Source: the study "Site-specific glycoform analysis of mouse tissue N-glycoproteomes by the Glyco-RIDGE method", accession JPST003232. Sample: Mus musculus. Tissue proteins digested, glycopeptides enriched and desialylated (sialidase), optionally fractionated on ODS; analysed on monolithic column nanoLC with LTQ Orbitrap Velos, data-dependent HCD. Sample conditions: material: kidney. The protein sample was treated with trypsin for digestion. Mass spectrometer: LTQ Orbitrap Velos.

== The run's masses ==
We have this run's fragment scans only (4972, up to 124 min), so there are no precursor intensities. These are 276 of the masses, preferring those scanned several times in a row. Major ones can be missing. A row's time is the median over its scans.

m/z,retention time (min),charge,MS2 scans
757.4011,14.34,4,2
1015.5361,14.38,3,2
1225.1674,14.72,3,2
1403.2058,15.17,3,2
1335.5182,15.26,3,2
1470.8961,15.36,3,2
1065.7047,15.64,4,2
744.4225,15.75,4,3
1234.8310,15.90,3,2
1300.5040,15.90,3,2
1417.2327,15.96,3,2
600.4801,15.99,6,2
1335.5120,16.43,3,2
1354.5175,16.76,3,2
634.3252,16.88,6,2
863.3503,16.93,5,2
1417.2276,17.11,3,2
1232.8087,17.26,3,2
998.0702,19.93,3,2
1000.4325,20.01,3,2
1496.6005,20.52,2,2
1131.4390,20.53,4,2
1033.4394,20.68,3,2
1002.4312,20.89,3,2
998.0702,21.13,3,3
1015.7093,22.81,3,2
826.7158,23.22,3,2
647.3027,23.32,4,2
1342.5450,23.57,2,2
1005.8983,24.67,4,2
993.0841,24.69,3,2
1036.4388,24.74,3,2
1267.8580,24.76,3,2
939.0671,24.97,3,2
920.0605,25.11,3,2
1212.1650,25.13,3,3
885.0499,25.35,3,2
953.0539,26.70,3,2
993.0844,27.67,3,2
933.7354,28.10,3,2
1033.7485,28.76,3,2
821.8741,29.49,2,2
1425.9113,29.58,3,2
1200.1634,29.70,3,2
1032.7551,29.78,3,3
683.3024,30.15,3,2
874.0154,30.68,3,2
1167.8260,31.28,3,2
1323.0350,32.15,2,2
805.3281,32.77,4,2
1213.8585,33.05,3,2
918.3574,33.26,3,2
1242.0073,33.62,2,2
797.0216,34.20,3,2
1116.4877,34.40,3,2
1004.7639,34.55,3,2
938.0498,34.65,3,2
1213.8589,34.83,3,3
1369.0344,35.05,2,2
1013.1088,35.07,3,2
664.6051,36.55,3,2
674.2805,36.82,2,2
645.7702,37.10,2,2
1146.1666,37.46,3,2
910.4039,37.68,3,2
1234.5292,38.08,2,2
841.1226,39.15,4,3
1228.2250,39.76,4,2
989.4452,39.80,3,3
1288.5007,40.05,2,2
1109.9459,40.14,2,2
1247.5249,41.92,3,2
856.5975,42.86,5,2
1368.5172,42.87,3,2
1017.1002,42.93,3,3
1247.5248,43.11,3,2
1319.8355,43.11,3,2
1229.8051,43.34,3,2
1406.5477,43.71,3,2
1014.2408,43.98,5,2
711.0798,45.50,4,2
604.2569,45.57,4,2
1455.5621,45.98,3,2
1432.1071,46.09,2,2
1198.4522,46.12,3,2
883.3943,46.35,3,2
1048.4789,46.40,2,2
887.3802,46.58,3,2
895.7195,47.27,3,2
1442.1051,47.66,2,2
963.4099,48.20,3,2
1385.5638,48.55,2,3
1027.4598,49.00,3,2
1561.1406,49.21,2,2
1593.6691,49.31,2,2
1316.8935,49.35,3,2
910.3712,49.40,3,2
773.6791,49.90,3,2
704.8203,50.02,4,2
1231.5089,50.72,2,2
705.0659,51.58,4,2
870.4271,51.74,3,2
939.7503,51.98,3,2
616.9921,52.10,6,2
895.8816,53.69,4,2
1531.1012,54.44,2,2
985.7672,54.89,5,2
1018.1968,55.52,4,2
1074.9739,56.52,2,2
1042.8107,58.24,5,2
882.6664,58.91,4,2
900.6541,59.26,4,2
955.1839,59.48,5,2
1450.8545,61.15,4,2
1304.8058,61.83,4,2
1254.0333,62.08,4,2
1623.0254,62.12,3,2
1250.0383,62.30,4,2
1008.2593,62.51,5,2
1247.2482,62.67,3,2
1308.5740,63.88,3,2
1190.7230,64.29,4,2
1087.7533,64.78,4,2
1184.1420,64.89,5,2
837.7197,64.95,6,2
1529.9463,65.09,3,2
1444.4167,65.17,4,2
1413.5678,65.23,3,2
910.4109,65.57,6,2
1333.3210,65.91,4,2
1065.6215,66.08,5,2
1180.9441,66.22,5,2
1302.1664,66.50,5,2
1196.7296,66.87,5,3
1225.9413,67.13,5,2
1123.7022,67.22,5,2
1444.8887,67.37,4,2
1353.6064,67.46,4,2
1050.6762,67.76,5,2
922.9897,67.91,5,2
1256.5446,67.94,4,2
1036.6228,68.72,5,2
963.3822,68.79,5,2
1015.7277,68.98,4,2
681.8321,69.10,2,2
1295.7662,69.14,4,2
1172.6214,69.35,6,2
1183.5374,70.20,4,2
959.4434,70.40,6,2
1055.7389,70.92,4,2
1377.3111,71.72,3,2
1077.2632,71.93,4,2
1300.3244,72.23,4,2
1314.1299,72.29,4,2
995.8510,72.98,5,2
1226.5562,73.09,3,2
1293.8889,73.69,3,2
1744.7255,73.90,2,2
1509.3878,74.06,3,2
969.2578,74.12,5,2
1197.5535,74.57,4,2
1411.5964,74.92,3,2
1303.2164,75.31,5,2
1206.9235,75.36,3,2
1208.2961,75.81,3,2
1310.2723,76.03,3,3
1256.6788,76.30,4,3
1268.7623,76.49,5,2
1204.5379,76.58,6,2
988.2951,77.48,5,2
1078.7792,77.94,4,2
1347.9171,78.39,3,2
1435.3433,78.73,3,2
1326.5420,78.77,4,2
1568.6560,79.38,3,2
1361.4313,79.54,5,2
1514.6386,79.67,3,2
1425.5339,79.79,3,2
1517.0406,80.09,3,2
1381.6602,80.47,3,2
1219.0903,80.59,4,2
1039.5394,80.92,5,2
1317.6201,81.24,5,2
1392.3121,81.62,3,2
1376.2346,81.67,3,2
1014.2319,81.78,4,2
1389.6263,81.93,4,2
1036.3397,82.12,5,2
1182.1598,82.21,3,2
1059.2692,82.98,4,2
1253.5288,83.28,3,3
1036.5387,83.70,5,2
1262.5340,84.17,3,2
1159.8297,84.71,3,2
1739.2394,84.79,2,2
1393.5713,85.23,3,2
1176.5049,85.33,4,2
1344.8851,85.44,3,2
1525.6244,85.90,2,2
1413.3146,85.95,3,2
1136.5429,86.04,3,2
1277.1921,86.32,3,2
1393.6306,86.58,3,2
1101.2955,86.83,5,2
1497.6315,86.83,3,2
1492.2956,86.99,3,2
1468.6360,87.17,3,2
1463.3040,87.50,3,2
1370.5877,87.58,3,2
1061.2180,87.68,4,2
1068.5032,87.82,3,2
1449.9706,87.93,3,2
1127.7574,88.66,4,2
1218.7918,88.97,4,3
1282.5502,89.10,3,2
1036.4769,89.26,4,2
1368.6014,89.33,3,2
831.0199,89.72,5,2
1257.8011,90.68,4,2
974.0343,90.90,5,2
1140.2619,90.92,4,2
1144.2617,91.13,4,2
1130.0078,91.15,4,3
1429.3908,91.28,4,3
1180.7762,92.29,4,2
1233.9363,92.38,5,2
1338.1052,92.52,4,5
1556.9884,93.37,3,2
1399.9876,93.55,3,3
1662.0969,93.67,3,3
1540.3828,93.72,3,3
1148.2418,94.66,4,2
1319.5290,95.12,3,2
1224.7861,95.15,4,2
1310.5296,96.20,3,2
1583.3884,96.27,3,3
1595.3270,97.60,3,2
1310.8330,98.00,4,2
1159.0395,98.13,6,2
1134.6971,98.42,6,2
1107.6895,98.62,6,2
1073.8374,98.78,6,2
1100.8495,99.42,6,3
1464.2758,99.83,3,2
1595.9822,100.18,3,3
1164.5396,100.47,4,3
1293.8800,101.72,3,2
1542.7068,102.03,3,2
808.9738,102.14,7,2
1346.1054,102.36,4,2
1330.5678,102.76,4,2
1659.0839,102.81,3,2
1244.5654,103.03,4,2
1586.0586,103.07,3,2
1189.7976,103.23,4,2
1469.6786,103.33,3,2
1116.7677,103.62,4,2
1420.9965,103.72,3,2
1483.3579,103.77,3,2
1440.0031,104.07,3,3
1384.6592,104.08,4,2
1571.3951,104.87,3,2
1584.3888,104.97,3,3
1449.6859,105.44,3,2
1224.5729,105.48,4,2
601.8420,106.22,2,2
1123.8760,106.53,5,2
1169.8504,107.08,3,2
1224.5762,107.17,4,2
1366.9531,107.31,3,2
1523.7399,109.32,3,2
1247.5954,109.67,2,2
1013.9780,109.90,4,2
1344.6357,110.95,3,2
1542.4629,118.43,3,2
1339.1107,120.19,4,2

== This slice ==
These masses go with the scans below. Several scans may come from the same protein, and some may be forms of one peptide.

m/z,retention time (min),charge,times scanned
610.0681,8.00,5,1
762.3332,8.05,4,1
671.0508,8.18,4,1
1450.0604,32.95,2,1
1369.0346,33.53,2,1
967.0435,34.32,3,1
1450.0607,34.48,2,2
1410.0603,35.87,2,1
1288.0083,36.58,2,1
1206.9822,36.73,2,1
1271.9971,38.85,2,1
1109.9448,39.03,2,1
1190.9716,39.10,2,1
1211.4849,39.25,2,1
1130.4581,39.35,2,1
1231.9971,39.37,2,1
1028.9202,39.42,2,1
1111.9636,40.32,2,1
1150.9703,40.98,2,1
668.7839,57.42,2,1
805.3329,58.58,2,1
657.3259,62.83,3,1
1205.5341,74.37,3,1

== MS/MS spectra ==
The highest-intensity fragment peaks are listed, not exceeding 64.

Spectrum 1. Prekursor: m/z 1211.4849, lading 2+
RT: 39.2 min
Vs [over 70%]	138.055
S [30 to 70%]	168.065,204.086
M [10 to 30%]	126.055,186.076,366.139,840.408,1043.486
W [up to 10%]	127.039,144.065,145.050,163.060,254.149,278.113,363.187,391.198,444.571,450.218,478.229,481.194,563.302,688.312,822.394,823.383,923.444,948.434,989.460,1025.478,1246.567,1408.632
Shortlist: {"YN[Glycan:HexNAc3Hex6]ISSEK": "90%"}
Peak assignments: 138.06 (HexNAc fragment) | 144.07 (HexNAc fragment) | 168.07 (HexNAc-2H2O) | 186.08 (HexNAc-H2O) | 204.09 (HexNAc) | 278.11 (b2) | 363.19 (y3) | 366.14 (HexHexNAc) | 391.20 (b3) | 450.22 (y4) | 478.23 (b4) | 563.30 (y5) | 840.41 (Y0) | 1043.49 (Y1) | 1246.57 (Y2)

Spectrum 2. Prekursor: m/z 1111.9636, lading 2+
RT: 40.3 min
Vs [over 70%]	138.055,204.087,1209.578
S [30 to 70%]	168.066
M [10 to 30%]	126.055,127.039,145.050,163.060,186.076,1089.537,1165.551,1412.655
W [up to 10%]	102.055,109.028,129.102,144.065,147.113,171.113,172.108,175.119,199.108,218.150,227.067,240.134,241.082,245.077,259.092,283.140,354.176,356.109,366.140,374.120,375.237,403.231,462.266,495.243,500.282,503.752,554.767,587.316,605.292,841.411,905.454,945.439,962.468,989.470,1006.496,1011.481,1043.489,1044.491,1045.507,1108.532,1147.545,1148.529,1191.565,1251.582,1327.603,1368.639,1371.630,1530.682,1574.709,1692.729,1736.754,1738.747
Shortlist: {"TPMTN[Glycan:HexNAc2Hex5]SSIR": "90%"}
Peak assignments: 138.06 (HexNAc fragment) | 144.07 (HexNAc fragment) | 168.07 (HexNAc-2H2O) | 171.11 (a2) | 175.12 (y1) | 186.08 (HexNAc-H2O) | 199.11 (b2) | 204.09 (HexNAc) | 366.14 (HexHexNAc) | 375.24 (y3) | 462.27 (y4) | 503.75 (Y0++) | 605.29 (Y1++) | 905.45 (y8) | 1006.50 (Y0) | 1209.58 (Y1) | 1412.66 (Y2) | 1574.71 (Y3) | 1736.75 (Y4)

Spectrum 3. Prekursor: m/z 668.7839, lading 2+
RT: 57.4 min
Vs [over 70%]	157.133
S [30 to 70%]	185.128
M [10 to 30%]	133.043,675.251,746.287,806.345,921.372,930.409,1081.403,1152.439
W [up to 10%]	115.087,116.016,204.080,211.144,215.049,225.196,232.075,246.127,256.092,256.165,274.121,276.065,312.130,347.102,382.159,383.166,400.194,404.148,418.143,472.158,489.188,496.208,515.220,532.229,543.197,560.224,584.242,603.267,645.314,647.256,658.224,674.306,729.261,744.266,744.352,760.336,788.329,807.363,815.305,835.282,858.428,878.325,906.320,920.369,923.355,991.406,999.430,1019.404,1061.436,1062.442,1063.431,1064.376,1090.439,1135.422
Shortlist: {"ALAC[Carbamidomethyl]DGRADC[Carbamidomethyl]LD": "99%"}
Peak assignments: 133.04 (immonium C(cam)) | 157.13 (a2) | 185.13 (b2) | 204.08 (int AC[Carbamidomethyl]-CO) | 232.08 (int AC[Carbamidomethyl]) | 246.13 (int C[Carbamidomethyl]L-CO) | 256.17 (b3) | 274.12 (int C[Carbamidomethyl]L) | 276.07 (int C[Carbamidomethyl]D) | 347.10 (int AC[Carbamidomethyl]D) | 400.19 (int DGRA) | 489.19 (int C[Carbamidomethyl]DGR) | 744.35 (b7) | 788.33 (y7-H2O) | 806.35 (y7) | 921.37 (y8) | 930.41 (b9) | 1062.44 (a10) | 1064.38 (y9-NH3) | 1081.40 (y9) | 1090.44 (b10) | 1135.42 (y10-NH3) | 1152.44 (y10)

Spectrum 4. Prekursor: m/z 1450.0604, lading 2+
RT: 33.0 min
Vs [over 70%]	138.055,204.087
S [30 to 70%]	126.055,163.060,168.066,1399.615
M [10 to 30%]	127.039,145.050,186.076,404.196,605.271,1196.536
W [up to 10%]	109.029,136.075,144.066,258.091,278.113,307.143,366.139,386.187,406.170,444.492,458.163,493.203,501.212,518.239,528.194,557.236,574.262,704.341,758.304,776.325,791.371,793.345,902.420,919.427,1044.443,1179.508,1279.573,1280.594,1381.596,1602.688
Shortlist: {"YN[Glycan:HexNAc2Hex8]QSVSNPC[Carbamidomethyl]K": "90%"}
Peak assignments: 136.08 (immonium Y) | 138.06 (HexNAc fragment) | 144.07 (HexNAc fragment) | 168.07 (HexNAc-2H2O) | 186.08 (HexNAc-H2O) | 204.09 (HexNAc) | 258.09 (int PC[Carbamidomethyl]) | 278.11 (b2) | 307.14 (y2) | 366.14 (HexHexNAc) | 386.19 (y3-H2O) | 404.20 (y3) | 406.17 (b3) | 493.20 (b4) | 501.21 (y4-NH3) | 518.24 (y4) | 528.19 (Hex2HexNAc) | 574.26 (b5-H2O) | 605.27 (y5) | 704.34 (y6) | 776.33 (b7-NH3) | 791.37 (y7) | 793.35 (b7) | 919.43 (y8) | 1196.54 (Y0) | 1399.62 (Y1) | 1602.69 (Y2)

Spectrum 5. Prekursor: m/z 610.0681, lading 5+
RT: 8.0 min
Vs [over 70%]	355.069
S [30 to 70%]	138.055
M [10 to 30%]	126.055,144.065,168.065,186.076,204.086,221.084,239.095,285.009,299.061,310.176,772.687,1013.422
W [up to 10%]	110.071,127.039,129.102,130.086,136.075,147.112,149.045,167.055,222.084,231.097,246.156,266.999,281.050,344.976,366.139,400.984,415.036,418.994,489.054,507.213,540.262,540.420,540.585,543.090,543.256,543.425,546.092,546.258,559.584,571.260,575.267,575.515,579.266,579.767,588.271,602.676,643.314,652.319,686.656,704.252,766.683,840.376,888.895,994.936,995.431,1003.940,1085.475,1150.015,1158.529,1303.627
Shortlist: {"EEHC[Carbamidomethyl]RKPTHKPC[Carbamidomethyl]TDTEYK and O-linked sugar of composition HexNAc2Hex2 (+730.264 Da), position not fixed by the fragments": "90%"}
Peak assignments: 110.07 (immonium H) | 129.10 (y1-H2O) | 130.09 (y1-NH3) | 136.08 (immonium Y) | 138.06 (HexNAc fragment) | 144.07 (HexNAc fragment) | 147.11 (y1) | 168.07 (HexNAc-2H2O) | 186.08 (HexNAc-H2O) | 204.09 (HexNAc) | 231.10 (a2) | 310.18 (y2) | 366.14 (HexHexNAc) | 507.21 (y8++) | 540.26 (y4) | 571.26 (y9++) | 579.27 (b9-H2O++) | 579.77 (b9-H2O++ 13C) | 588.27 (b9++) | 643.31 (b10-H2O++) | 652.32 (b10++) | 686.66 (y16+++) | 704.25 (int PC[Carbamidomethyl]TDTE) | 772.69 (Y0+++) | 840.38 (b6) | 888.90 (b14++) | 994.94 (b16-H2O++) | 995.43 (b16-H2O++ 13C) | 1003.94 (b16++) | 1013.42 (y8) | 1085.48 (b17++) | 1303.63 (b10)

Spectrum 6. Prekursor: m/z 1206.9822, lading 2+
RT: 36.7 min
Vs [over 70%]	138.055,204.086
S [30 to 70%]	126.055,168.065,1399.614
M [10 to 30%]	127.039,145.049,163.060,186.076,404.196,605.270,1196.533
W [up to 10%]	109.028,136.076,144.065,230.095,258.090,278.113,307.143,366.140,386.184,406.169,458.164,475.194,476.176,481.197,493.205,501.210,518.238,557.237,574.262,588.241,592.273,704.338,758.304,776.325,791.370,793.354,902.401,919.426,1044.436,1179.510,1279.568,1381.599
Shortlist: {"YN[Glycan:HexNAc2Hex5]QSVSNPC[Carbamidomethyl]K": "90%"}
Peak assignments: 136.08 (immonium Y) | 138.06 (HexNAc fragment) | 144.07 (HexNAc fragment) | 168.07 (HexNAc-2H2O) | 186.08 (HexNAc-H2O) | 204.09 (HexNAc) | 230.10 (int PC[Carbamidomethyl]-CO) | 258.09 (int PC[Carbamidomethyl]) | 278.11 (b2) | 307.14 (y2) | 366.14 (HexHexNAc) | 386.18 (y3-H2O) | 404.20 (y3) | 406.17 (b3) | 475.19 (b4-H2O) | 476.18 (b4-NH3) | 493.21 (b4) | 501.21 (y4-NH3) | 518.24 (y4) | 574.26 (b5-H2O) | 588.24 (y5-NH3) | 592.27 (b5) | 605.27 (y5) | 704.34 (y6) | 776.33 (b7-NH3) | 791.37 (y7) | 793.35 (b7) | 902.40 (y8-NH3) | 919.43 (y8) | 1196.53 (Y0) | 1399.61 (Y1)

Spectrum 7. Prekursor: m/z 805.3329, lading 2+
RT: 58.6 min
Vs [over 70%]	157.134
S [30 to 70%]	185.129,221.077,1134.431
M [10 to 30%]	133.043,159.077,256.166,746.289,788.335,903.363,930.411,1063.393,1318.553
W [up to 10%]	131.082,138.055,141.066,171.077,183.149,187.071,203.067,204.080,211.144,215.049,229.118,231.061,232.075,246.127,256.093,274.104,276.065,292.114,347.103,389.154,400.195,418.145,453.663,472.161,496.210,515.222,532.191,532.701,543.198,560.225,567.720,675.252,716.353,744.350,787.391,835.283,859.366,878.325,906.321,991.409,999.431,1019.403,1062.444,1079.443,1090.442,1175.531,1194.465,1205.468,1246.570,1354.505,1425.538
Relative to scan 3, the neutral mass is about 273.10 Da heavier. Recurring here: that scan's b2, b3, b7, b9 and b10. Shifted by that mass: scan 3's y7 to 1079.44 (y10 here), y8 to 1194.47 (y11 here), y9 to 1354.51 (y12 here), y10 to 1425.54 (y13 here).
Shortlist: {"ALAC[Carbamidomethyl]DGRADC[Carbamidomethyl]LDASD": "98%"}
Peak assignments: 131.08 (int AS-CO) | 133.04 (immonium C(cam)) | 141.07 (int AS-H2O) | 157.13 (a2) | 159.08 (int AS) | 185.13 (b2) | 187.07 (int AD) | 203.07 (y2-H2O) | 204.08 (int AC[Carbamidomethyl]-CO) | 221.08 (y2) | 229.12 (int LD) | 232.08 (int AC[Carbamidomethyl]) | 256.17 (b3) | 274.10 (y3-H2O) | 276.07 (int C[Carbamidomethyl]D) | 292.11 (y3) | 347.10 (int AC[Carbamidomethyl]D) | 400.20 (int DGRA) | 716.35 (a7) | 744.35 (b7) | 930.41 (b9) | 1062.44 (a10) | 1079.44 (y10) | 1090.44 (b10) | 1194.47 (y11) | 1318.55 (b12) | 1354.51 (y12) | 1425.54 (y13)

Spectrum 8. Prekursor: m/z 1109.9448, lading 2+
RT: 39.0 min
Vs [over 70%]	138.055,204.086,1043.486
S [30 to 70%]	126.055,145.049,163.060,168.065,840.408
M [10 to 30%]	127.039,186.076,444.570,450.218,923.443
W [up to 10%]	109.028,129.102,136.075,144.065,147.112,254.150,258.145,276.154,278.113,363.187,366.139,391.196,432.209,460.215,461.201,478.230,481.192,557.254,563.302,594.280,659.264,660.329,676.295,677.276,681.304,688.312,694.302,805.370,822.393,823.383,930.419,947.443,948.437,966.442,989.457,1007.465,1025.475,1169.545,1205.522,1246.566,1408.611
Shortlist: {"YN[Glycan:HexNAc2Hex6]ISSEK": "90%"}
Peak assignments: 129.10 (y1-H2O) | 136.08 (immonium Y) | 138.06 (HexNAc fragment) | 144.07 (HexNAc fragment) | 147.11 (y1) | 168.07 (HexNAc-2H2O) | 186.08 (HexNAc-H2O) | 204.09 (HexNAc) | 258.15 (y2-H2O) | 276.15 (y2) | 278.11 (b2) | 363.19 (y3) | 366.14 (HexHexNAc) | 391.20 (b3) | 432.21 (y4-H2O) | 450.22 (y4) | 460.22 (b4-H2O) | 461.20 (b4-NH3) | 478.23 (b4) | 563.30 (y5) | 676.30 (b6-H2O) | 677.28 (b6-NH3) | 694.30 (b6) | 840.41 (Y0) | 1043.49 (Y1) | 1246.57 (Y2) | 1408.61 (Y3)

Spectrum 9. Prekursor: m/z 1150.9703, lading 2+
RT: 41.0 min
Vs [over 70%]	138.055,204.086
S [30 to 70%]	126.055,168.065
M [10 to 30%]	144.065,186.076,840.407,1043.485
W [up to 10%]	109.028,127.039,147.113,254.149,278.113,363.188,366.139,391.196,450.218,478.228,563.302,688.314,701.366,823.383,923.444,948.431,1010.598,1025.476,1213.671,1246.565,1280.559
Shortlist: {"YN[Glycan:HexNAc4Hex4]ISSEK": "90%"}
Peak assignments: 138.06 (HexNAc fragment) | 144.07 (HexNAc fragment) | 147.11 (y1) | 168.07 (HexNAc-2H2O) | 186.08 (HexNAc-H2O) | 204.09 (HexNAc) | 278.11 (b2) | 363.19 (y3) | 366.14 (HexHexNAc) | 391.20 (b3) | 450.22 (y4) | 478.23 (b4) | 563.30 (y5) | 840.41 (Y0) | 1043.49 (Y1) | 1246.57 (Y2)

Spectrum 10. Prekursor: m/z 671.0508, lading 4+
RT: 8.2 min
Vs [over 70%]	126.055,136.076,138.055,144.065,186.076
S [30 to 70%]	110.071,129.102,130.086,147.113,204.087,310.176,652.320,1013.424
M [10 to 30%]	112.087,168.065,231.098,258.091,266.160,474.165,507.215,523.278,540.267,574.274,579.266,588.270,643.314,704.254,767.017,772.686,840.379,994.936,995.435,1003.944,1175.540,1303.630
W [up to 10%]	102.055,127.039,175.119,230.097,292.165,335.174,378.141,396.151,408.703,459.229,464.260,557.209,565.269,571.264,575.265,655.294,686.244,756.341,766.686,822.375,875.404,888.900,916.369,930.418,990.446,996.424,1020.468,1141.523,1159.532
Shortlist: {"EEHC[Carbamidomethyl]RKPTHKPC[Carbamidomethyl]TDTEYK with O-linked sugar of composition HexNAc1Hex1 (+365.132 Da); the site is not settled": "90%"}
Peak assignments: 102.06 (a1) | 110.07 (immonium H) | 112.09 (immonium R-NH3) | 129.10 (y1-H2O) | 130.09 (y1-NH3) | 136.08 (immonium Y) | 138.06 (HexNAc fragment) | 144.07 (HexNAc fragment) | 147.11 (y1) | 168.07 (HexNAc-2H2O) | 186.08 (HexNAc-H2O) | 204.09 (HexNAc) | 230.10 (int PC[Carbamidomethyl]-CO) | 231.10 (a2) | 258.09 (int PC[Carbamidomethyl]) | 266.16 (int HK) | 292.17 (y2-H2O) | 310.18 (y2) | 378.14 (b3-H2O) | 396.15 (b3) | 464.26 (int KPTH) | 474.17 (int PC[Carbamidomethyl]TD) | 507.22 (y8++) | 540.27 (y4) | 571.26 (y9++) | 579.27 (b9-H2O++) | 588.27 (b9++) | 643.31 (b10-H2O++) | 652.32 (b10++) | 655.29 (y5) | 704.25 (int PC[Carbamidomethyl]TDTE) | 756.34 (y6) | 772.69 (Y0+++) | 822.38 (b6-H2O) | 840.38 (b6) | 888.90 (b14++) | 916.37 (y7) | 930.42 (b15-H2O++) | 994.94 (b16-H2O++) | 995.44 (b16-NH3++) | 1003.94 (b16++) | 1013.42 (y8) | 1020.47 (b8-H2O) | 1141.52 (y9) | 1175.54 (b9) | 1303.63 (b10)

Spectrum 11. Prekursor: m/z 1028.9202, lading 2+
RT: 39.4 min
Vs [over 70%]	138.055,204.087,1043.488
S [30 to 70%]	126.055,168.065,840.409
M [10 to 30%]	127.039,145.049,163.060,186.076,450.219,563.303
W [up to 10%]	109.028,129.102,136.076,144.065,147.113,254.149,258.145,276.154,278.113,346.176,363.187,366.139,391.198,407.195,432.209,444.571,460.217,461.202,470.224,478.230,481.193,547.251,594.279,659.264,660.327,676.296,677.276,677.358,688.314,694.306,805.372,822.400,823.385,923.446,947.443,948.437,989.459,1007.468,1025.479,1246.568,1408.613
Shortlist: {"YN[Glycan:HexNAc2Hex5]ISSEK": "90%"}
Peak assignments: 129.10 (y1-H2O) | 136.08 (immonium Y) | 138.06 (HexNAc fragment) | 144.07 (HexNAc fragment) | 147.11 (y1) | 168.07 (HexNAc-2H2O) | 186.08 (HexNAc-H2O) | 204.09 (HexNAc) | 258.15 (y2-H2O) | 276.15 (y2) | 278.11 (b2) | 363.19 (y3) | 366.14 (HexHexNAc) | 391.20 (b3) | 432.21 (y4-H2O) | 450.22 (y4) | 460.22 (b4-H2O) | 461.20 (b4-NH3) | 478.23 (b4) | 547.25 (b5-H2O) | 563.30 (y5) | 676.30 (b6-H2O) | 677.28 (b6-NH3) | 694.31 (b6) | 840.41 (Y0) | 1043.49 (Y1) | 1246.57 (Y2) | 1408.61 (Y3)

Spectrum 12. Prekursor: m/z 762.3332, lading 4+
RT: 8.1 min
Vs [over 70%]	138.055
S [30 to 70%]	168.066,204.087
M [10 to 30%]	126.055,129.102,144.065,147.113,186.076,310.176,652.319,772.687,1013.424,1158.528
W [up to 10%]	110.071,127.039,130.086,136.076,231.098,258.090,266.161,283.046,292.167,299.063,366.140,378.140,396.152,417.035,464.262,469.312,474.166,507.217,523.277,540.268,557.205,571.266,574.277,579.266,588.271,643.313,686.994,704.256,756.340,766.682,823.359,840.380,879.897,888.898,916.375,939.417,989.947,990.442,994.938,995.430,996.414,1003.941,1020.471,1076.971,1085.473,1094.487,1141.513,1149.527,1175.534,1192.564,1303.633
Shortlist: {"EEHC[Carbamidomethyl]RKPTHKPC[Carbamidomethyl]TDTEYK, carrying O-linked sugar of composition HexNAc2Hex2 (+730.264 Da) at an undetermined site": "90%"}
Peak assignments: 110.07 (immonium H) | 129.10 (y1-H2O) | 130.09 (y1-NH3) | 136.08 (immonium Y) | 138.06 (HexNAc fragment) | 144.07 (HexNAc fragment) | 147.11 (y1) | 168.07 (HexNAc-2H2O) | 186.08 (HexNAc-H2O) | 204.09 (HexNAc) | 231.10 (a2) | 258.09 (int PC[Carbamidomethyl]) | 266.16 (int HK) | 292.17 (y2-H2O) | 310.18 (y2) | 366.14 (HexHexNAc) | 378.14 (b3-H2O) | 396.15 (b3) | 464.26 (int KPTH) | 474.17 (int PC[Carbamidomethyl]TD) | 507.22 (y8++) | 540.27 (y4) | 571.27 (y9++) | 579.27 (b9-H2O++) | 588.27 (b9++) | 643.31 (b10-H2O++) | 652.32 (b10++) | 704.26 (int PC[Carbamidomethyl]TDTE) | 756.34 (y6) | 772.69 (Y0+++) | 823.36 (b6-NH3) | 840.38 (b6) | 879.90 (b14-H2O++) | 888.90 (b14++) | 916.38 (y7) | 939.42 (b15++) | 994.94 (b16-H2O++) | 1003.94 (b16++) | 1013.42 (y8) | 1020.47 (b8-H2O) | 1076.97 (b17-NH3++) | 1085.47 (b17++) | 1141.51 (y9) | 1175.53 (b9) | 1303.63 (b10)

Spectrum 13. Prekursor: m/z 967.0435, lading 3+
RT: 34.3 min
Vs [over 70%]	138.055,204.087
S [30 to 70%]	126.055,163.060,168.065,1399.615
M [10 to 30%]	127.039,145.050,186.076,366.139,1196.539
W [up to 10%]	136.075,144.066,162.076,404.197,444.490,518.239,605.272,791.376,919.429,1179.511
Shortlist: {"YN[Glycan:HexNAc2Hex8]QSVSNPC[Carbamidomethyl]K": "90%"}
Peak assignments: 136.08 (immonium Y) | 138.06 (HexNAc fragment) | 144.07 (HexNAc fragment) | 168.07 (HexNAc-2H2O) | 186.08 (HexNAc-H2O) | 204.09 (HexNAc) | 366.14 (HexHexNAc) | 404.20 (y3) | 518.24 (y4) | 605.27 (y5) | 791.38 (y7) | 919.43 (y8) | 1196.54 (Y0) | 1399.62 (Y1)

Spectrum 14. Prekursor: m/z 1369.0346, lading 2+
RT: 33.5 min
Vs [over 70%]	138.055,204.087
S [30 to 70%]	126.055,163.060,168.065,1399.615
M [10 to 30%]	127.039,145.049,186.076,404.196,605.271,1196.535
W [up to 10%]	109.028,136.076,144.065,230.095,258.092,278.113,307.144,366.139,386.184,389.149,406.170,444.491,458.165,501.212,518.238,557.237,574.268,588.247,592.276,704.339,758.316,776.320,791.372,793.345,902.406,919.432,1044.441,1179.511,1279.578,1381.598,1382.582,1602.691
Shortlist: {"YN[Glycan:HexNAc2Hex7]QSVSNPC[Carbamidomethyl]K": "90%"}
Peak assignments: 136.08 (immonium Y) | 138.06 (HexNAc fragment) | 144.07 (HexNAc fragment) | 168.07 (HexNAc-2H2O) | 186.08 (HexNAc-H2O) | 204.09 (HexNAc) | 230.10 (int PC[Carbamidomethyl]-CO) | 258.09 (int PC[Carbamidomethyl]) | 278.11 (b2) | 307.14 (y2) | 366.14 (HexHexNAc) | 386.18 (y3-H2O) | 389.15 (b3-NH3) | 404.20 (y3) | 406.17 (b3) | 501.21 (y4-NH3) | 518.24 (y4) | 574.27 (b5-H2O) | 588.25 (y5-NH3) | 592.28 (b5) | 605.27 (y5) | 704.34 (y6) | 776.32 (b7-NH3) | 791.37 (y7) | 793.35 (b7) | 902.41 (y8-NH3) | 919.43 (y8) | 1196.54 (Y0) | 1399.62 (Y1) | 1602.69 (Y2)

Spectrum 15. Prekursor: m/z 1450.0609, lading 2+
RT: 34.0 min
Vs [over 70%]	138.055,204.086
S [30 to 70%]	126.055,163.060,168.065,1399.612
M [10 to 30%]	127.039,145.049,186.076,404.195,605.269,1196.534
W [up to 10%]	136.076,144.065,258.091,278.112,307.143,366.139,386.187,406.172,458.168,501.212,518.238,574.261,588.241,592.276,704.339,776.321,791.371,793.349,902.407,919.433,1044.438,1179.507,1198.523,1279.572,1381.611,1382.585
Shortlist: {"YN[Glycan:HexNAc2Hex8]QSVSNPC[Carbamidomethyl]K": "90%"}
Peak assignments: 136.08 (immonium Y) | 138.06 (HexNAc fragment) | 144.07 (HexNAc fragment) | 168.07 (HexNAc-2H2O) | 186.08 (HexNAc-H2O) | 204.09 (HexNAc) | 258.09 (int PC[Carbamidomethyl]) | 278.11 (b2) | 307.14 (y2) | 366.14 (HexHexNAc) | 386.19 (y3-H2O) | 404.20 (y3) | 406.17 (b3) | 501.21 (y4-NH3) | 518.24 (y4) | 574.26 (b5-H2O) | 588.24 (y5-NH3) | 592.28 (b5) | 605.27 (y5) | 704.34 (y6) | 776.32 (b7-NH3) | 791.37 (y7) | 793.35 (b7) | 902.41 (y8-NH3) | 919.43 (y8) | 1196.53 (Y0) | 1399.61 (Y1)

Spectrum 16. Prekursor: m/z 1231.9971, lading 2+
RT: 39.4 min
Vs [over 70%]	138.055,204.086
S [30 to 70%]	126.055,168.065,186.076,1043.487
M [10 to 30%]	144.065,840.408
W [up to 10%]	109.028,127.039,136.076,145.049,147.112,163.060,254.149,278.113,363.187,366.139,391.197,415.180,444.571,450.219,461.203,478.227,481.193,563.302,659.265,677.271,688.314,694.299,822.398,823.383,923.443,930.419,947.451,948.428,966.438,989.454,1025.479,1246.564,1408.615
Shortlist: {"YN[Glycan:HexNAc4Hex5]ISSEK": "90%"}
Peak assignments: 136.08 (immonium Y) | 138.06 (HexNAc fragment) | 144.07 (HexNAc fragment) | 147.11 (y1) | 168.07 (HexNAc-2H2O) | 186.08 (HexNAc-H2O) | 204.09 (HexNAc) | 278.11 (b2) | 363.19 (y3) | 366.14 (HexHexNAc) | 391.20 (b3) | 450.22 (y4) | 461.20 (b4-NH3) | 478.23 (b4) | 563.30 (y5) | 677.27 (b6-NH3) | 694.30 (b6) | 840.41 (Y0) | 1043.49 (Y1) | 1246.56 (Y2) | 1408.62 (Y3)

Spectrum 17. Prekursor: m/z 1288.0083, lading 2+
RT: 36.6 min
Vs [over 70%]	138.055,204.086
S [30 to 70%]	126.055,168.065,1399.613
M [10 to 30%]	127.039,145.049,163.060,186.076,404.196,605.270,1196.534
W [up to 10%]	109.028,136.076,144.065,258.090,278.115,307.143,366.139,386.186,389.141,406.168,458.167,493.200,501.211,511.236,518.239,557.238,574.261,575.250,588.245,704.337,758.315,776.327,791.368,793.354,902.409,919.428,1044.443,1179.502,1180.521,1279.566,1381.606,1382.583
Shortlist: {"YN[Glycan:HexNAc2Hex6]QSVSNPC[Carbamidomethyl]K": "90%"}
Peak assignments: 136.08 (immonium Y) | 138.06 (HexNAc fragment) | 144.07 (HexNAc fragment) | 168.07 (HexNAc-2H2O) | 186.08 (HexNAc-H2O) | 204.09 (HexNAc) | 258.09 (int PC[Carbamidomethyl]) | 278.12 (b2) | 307.14 (y2) | 366.14 (HexHexNAc) | 386.19 (y3-H2O) | 389.14 (b3-NH3) | 404.20 (y3) | 406.17 (b3) | 493.20 (b4) | 501.21 (y4-NH3) | 518.24 (y4) | 574.26 (b5-H2O) | 575.25 (b5-NH3) | 588.25 (y5-NH3) | 605.27 (y5) | 704.34 (y6) | 776.33 (b7-NH3) | 791.37 (y7) | 793.35 (b7) | 902.41 (y8-NH3) | 919.43 (y8) | 1196.53 (Y0) | 1399.61 (Y1)

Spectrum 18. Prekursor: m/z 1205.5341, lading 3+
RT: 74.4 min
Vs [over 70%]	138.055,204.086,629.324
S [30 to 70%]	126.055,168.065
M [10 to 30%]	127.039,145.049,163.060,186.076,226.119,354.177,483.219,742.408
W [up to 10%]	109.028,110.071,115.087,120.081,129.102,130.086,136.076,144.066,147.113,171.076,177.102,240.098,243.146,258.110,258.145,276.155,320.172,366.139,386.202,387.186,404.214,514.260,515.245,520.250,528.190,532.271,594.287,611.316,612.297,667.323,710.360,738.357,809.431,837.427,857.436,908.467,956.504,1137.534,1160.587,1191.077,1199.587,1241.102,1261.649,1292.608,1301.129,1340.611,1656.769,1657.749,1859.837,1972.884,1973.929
Shortlist: {"YRAEFAVAN[Glycan:HexNAc2Hex5]DTGFVDIPQQEK": "90%"}
Peak assignments: 120.08 (immonium F) | 129.10 (y1-H2O) | 130.09 (y1-NH3) | 136.08 (immonium Y) | 138.06 (HexNAc fragment) | 144.07 (HexNAc fragment) | 147.11 (y1) | 168.07 (HexNAc-2H2O) | 186.08 (HexNAc-H2O) | 204.09 (HexNAc) | 226.12 (int PQ) | 240.10 (int QE-H2O) | 258.11 (int QE) | 258.15 (y2-H2O) | 276.16 (y2) | 320.17 (b2) | 354.18 (int PQQ) | 366.14 (HexHexNAc) | 386.20 (y3-H2O) | 387.19 (y3-NH3) | 404.21 (y3) | 483.22 (int PQQE) | 514.26 (y4-H2O) | 515.25 (y4-NH3) | 520.25 (b4) | 528.19 (Hex2HexNAc) | 532.27 (y4) | 611.32 (y5-H2O) | 612.30 (y5-NH3) | 629.32 (y5) | 667.32 (b5) | 710.36 (a6) | 738.36 (b6) | 742.41 (y6) | 809.43 (a7) | 837.43 (b7) | 857.44 (y7) | 908.47 (b8) | 956.50 (y8) | 1137.53 (b10) | 1160.59 (y10) | 1199.59 (Y0++) | 1261.65 (y11) | 1301.13 (Y1++) | 1656.77 (b15)

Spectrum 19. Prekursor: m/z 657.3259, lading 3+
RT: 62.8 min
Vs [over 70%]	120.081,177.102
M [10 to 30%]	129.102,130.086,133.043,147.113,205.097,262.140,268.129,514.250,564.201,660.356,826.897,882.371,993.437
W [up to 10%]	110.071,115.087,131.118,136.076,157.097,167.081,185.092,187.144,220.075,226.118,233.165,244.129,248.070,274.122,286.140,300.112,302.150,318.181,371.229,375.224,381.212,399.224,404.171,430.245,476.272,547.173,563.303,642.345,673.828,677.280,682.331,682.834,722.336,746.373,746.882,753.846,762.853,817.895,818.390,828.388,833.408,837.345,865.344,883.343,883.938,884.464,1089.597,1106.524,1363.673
Shortlist: {"GFIC[Carbamidomethyl]SC[Carbamidomethyl]RPGFKPSTLDK": "99%"}
Peak assignments: 120.08 (immonium F) | 129.10 (y1-H2O) | 130.09 (y1-NH3) | 133.04 (immonium C(cam)) | 147.11 (y1) | 157.10 (int PS-CO) | 167.08 (int PS-H2O) | 177.10 (a2) | 185.09 (int PS) | 205.10 (b2) | 220.08 (int C[Carbamidomethyl]S-CO) | 244.13 (y2-H2O) | 248.07 (int C[Carbamidomethyl]S) | 262.14 (y2) | 268.13 (int PST-H2O) | 274.12 (int IC[Carbamidomethyl]) | 286.14 (int PST) | 302.15 (int PGF) | 318.18 (b3) | 375.22 (y3) | 399.22 (int PSTL) | 404.17 (int SC[Carbamidomethyl]R) | 430.25 (int PGFK) | 476.27 (y4) | 514.25 (int PSTLD) | 563.30 (y5) | 564.20 (int C[Carbamidomethyl]SC[Carbamidomethyl]R) | 642.35 (y6-H2O) | 660.36 (y6) | 746.88 (y13++) | 817.90 (y14-H2O++) | 818.39 (y14-NH3++) | 826.90 (y14++) | 1089.60 (y10)

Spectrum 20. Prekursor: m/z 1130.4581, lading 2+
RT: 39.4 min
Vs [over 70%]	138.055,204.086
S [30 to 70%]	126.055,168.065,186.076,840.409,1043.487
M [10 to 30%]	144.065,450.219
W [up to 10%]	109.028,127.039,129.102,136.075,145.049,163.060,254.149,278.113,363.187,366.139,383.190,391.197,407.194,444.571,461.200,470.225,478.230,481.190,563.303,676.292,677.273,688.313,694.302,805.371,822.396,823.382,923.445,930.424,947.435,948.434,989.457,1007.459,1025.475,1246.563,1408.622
Shortlist: {"YN[Glycan:HexNAc3Hex5]ISSEK": "90%"}
Peak assignments: 129.10 (y1-H2O) | 136.08 (immonium Y) | 138.06 (HexNAc fragment) | 144.07 (HexNAc fragment) | 168.07 (HexNAc-2H2O) | 186.08 (HexNAc-H2O) | 204.09 (HexNAc) | 278.11 (b2) | 363.19 (y3) | 366.14 (HexHexNAc) | 391.20 (b3) | 450.22 (y4) | 461.20 (b4-NH3) | 478.23 (b4) | 563.30 (y5) | 676.29 (b6-H2O) | 677.27 (b6-NH3) | 694.30 (b6) | 840.41 (Y0) | 1043.49 (Y1) | 1246.56 (Y2) | 1408.62 (Y3)

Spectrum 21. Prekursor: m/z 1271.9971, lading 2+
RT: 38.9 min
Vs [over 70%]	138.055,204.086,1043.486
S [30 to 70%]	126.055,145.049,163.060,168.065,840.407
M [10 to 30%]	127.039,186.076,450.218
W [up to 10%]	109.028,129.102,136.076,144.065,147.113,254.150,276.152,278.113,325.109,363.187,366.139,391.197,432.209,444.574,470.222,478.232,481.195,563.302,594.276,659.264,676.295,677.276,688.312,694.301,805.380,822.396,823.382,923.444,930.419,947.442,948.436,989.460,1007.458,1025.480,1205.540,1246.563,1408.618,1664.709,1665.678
Shortlist: {"YN[Glycan:HexNAc2Hex8]ISSEK": "90%"}
Peak assignments: 129.10 (y1-H2O) | 136.08 (immonium Y) | 138.06 (HexNAc fragment) | 144.07 (HexNAc fragment) | 147.11 (y1) | 168.07 (HexNAc-2H2O) | 186.08 (HexNAc-H2O) | 204.09 (HexNAc) | 276.15 (y2) | 278.11 (b2) | 363.19 (y3) | 366.14 (HexHexNAc) | 391.20 (b3) | 432.21 (y4-H2O) | 450.22 (y4) | 478.23 (b4) | 563.30 (y5) | 676.30 (b6-H2O) | 677.28 (b6-NH3) | 694.30 (b6) | 840.41 (Y0) | 1043.49 (Y1) | 1246.56 (Y2) | 1408.62 (Y3)

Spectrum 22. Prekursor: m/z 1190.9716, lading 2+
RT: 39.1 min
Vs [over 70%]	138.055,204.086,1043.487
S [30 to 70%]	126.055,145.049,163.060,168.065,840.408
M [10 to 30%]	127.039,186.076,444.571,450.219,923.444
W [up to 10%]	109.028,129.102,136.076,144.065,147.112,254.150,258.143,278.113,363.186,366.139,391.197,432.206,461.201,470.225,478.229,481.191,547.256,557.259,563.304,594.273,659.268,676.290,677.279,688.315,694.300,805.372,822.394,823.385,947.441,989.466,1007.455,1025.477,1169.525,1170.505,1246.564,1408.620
Shortlist: {"YN[Glycan:HexNAc2Hex7]ISSEK": "90%"}
Peak assignments: 129.10 (y1-H2O) | 136.08 (immonium Y) | 138.06 (HexNAc fragment) | 144.07 (HexNAc fragment) | 147.11 (y1) | 168.07 (HexNAc-2H2O) | 186.08 (HexNAc-H2O) | 204.09 (HexNAc) | 258.14 (y2-H2O) | 278.11 (b2) | 363.19 (y3) | 366.14 (HexHexNAc) | 391.20 (b3) | 432.21 (y4-H2O) | 450.22 (y4) | 461.20 (b4-NH3) | 478.23 (b4) | 563.30 (y5) | 676.29 (b6-H2O) | 677.28 (b6-NH3) | 694.30 (b6) | 840.41 (Y0) | 1043.49 (Y1) | 1246.56 (Y2) | 1408.62 (Y3)

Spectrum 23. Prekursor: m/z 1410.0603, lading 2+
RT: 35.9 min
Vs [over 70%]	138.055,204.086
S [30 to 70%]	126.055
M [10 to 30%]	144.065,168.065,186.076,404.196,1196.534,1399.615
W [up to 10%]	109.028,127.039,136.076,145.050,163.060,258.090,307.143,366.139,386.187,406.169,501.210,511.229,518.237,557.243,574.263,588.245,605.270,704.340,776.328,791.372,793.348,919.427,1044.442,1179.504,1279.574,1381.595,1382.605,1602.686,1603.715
Shortlist: {"YN[Glycan:HexNAc4Hex5]QSVSNPC[Carbamidomethyl]K": "90%"}
Peak assignments: 136.08 (immonium Y) | 138.06 (HexNAc fragment) | 144.07 (HexNAc fragment) | 168.07 (HexNAc-2H2O) | 186.08 (HexNAc-H2O) | 204.09 (HexNAc) | 258.09 (int PC[Carbamidomethyl]) | 307.14 (y2) | 366.14 (HexHexNAc) | 386.19 (y3-H2O) | 404.20 (y3) | 406.17 (b3) | 501.21 (y4-NH3) | 518.24 (y4) | 574.26 (b5-H2O) | 588.25 (y5-NH3) | 605.27 (y5) | 704.34 (y6) | 776.33 (b7-NH3) | 791.37 (y7) | 793.35 (b7) | 919.43 (y8) | 1196.53 (Y0) | 1399.62 (Y1) | 1602.69 (Y2)

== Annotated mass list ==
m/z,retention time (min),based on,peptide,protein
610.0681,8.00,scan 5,EEHC[Carbamidomethyl]RKPTHKPC[Carbamidomethyl]TDTEYK with O-linked sugar of composition HexNAc2Hex2 (+730.264 Da) (unlocalised),Lrp2
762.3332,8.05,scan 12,EEHC[Carbamidomethyl]RKPTHKPC[Carbamidomethyl]TDTEYK with O-linked sugar of composition HexNAc2Hex2 (+730.264 Da) (unlocalised),Lrp2
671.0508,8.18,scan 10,EEHC[Carbamidomethyl]RKPTHKPC[Carbamidomethyl]TDTEYK with O-linked sugar of composition HexNAc1Hex1 (+365.132 Da); the site is not settled,Lrp2
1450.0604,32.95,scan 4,YN[Glycan:HexNAc2Hex8]QSVSNPC[Carbamidomethyl]K,Lrp2
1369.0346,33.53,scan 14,YN[Glycan:HexNAc2Hex7]QSVSNPC[Carbamidomethyl]K,Lrp2
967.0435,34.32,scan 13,YN[Glycan:HexNAc2Hex8]QSVSNPC[Carbamidomethyl]K,Lrp2
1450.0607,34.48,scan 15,YN[Glycan:HexNAc2Hex8]QSVSNPC[Carbamidomethyl]K,Lrp2
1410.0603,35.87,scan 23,YN[Glycan:HexNAc4Hex5]QSVSNPC[Carbamidomethyl]K,Lrp2
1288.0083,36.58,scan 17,YN[Glycan:HexNAc2Hex6]QSVSNPC[Carbamidomethyl]K,Lrp2
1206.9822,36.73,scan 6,YN[Glycan:HexNAc2Hex5]QSVSNPC[Carbamidomethyl]K,Lrp2
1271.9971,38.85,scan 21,YN[Glycan:HexNAc2Hex8]ISSEK,Lrp2
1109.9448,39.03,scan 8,YN[Glycan:HexNAc2Hex6]ISSEK,Lrp2
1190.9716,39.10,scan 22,YN[Glycan:HexNAc2Hex7]ISSEK,Lrp2
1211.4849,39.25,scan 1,YN[Glycan:HexNAc3Hex6]ISSEK,Lrp2
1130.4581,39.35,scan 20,YN[Glycan:HexNAc3Hex5]ISSEK,Lrp2
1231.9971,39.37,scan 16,YN[Glycan:HexNAc4Hex5]ISSEK,Lrp2
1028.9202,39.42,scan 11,YN[Glycan:HexNAc2Hex5]ISSEK,Lrp2
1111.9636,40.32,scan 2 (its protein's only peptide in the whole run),TPMTN[Glycan:HexNAc2Hex5]SSIR,Gns (rests on one peptide)
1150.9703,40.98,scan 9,YN[Glycan:HexNAc4Hex4]ISSEK,Lrp2
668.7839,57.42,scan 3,ALAC[Carbamidomethyl]DGRADC[Carbamidomethyl]LD,Lrp2
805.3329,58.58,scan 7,ALAC[Carbamidomethyl]DGRADC[Carbamidomethyl]LDASD,Lrp2
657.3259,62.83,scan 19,GFIC[Carbamidomethyl]SC[Carbamidomethyl]RPGFKPSTLDK,Lrp2
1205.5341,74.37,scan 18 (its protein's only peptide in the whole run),YRAEFAVAN[Glycan:HexNAc2Hex5]DTGFVDIPQQEK,Ctsl (rests on one peptide)

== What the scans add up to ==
- Scans 1, 3, 4, 5, 6, 7, 8, 9, 10, 11, 12, 13, 14, 15, 16, 17, 19, 20, 21, 22 and 23: 6 peptides of Low-density lipoprotein receptor-related protein 2 (Lrp2, A2ARV4). These scans cover residues 3816-3830, 3919-3936, 3988-4004, 4069-4075 and 4328-4337 of its 4660 residues.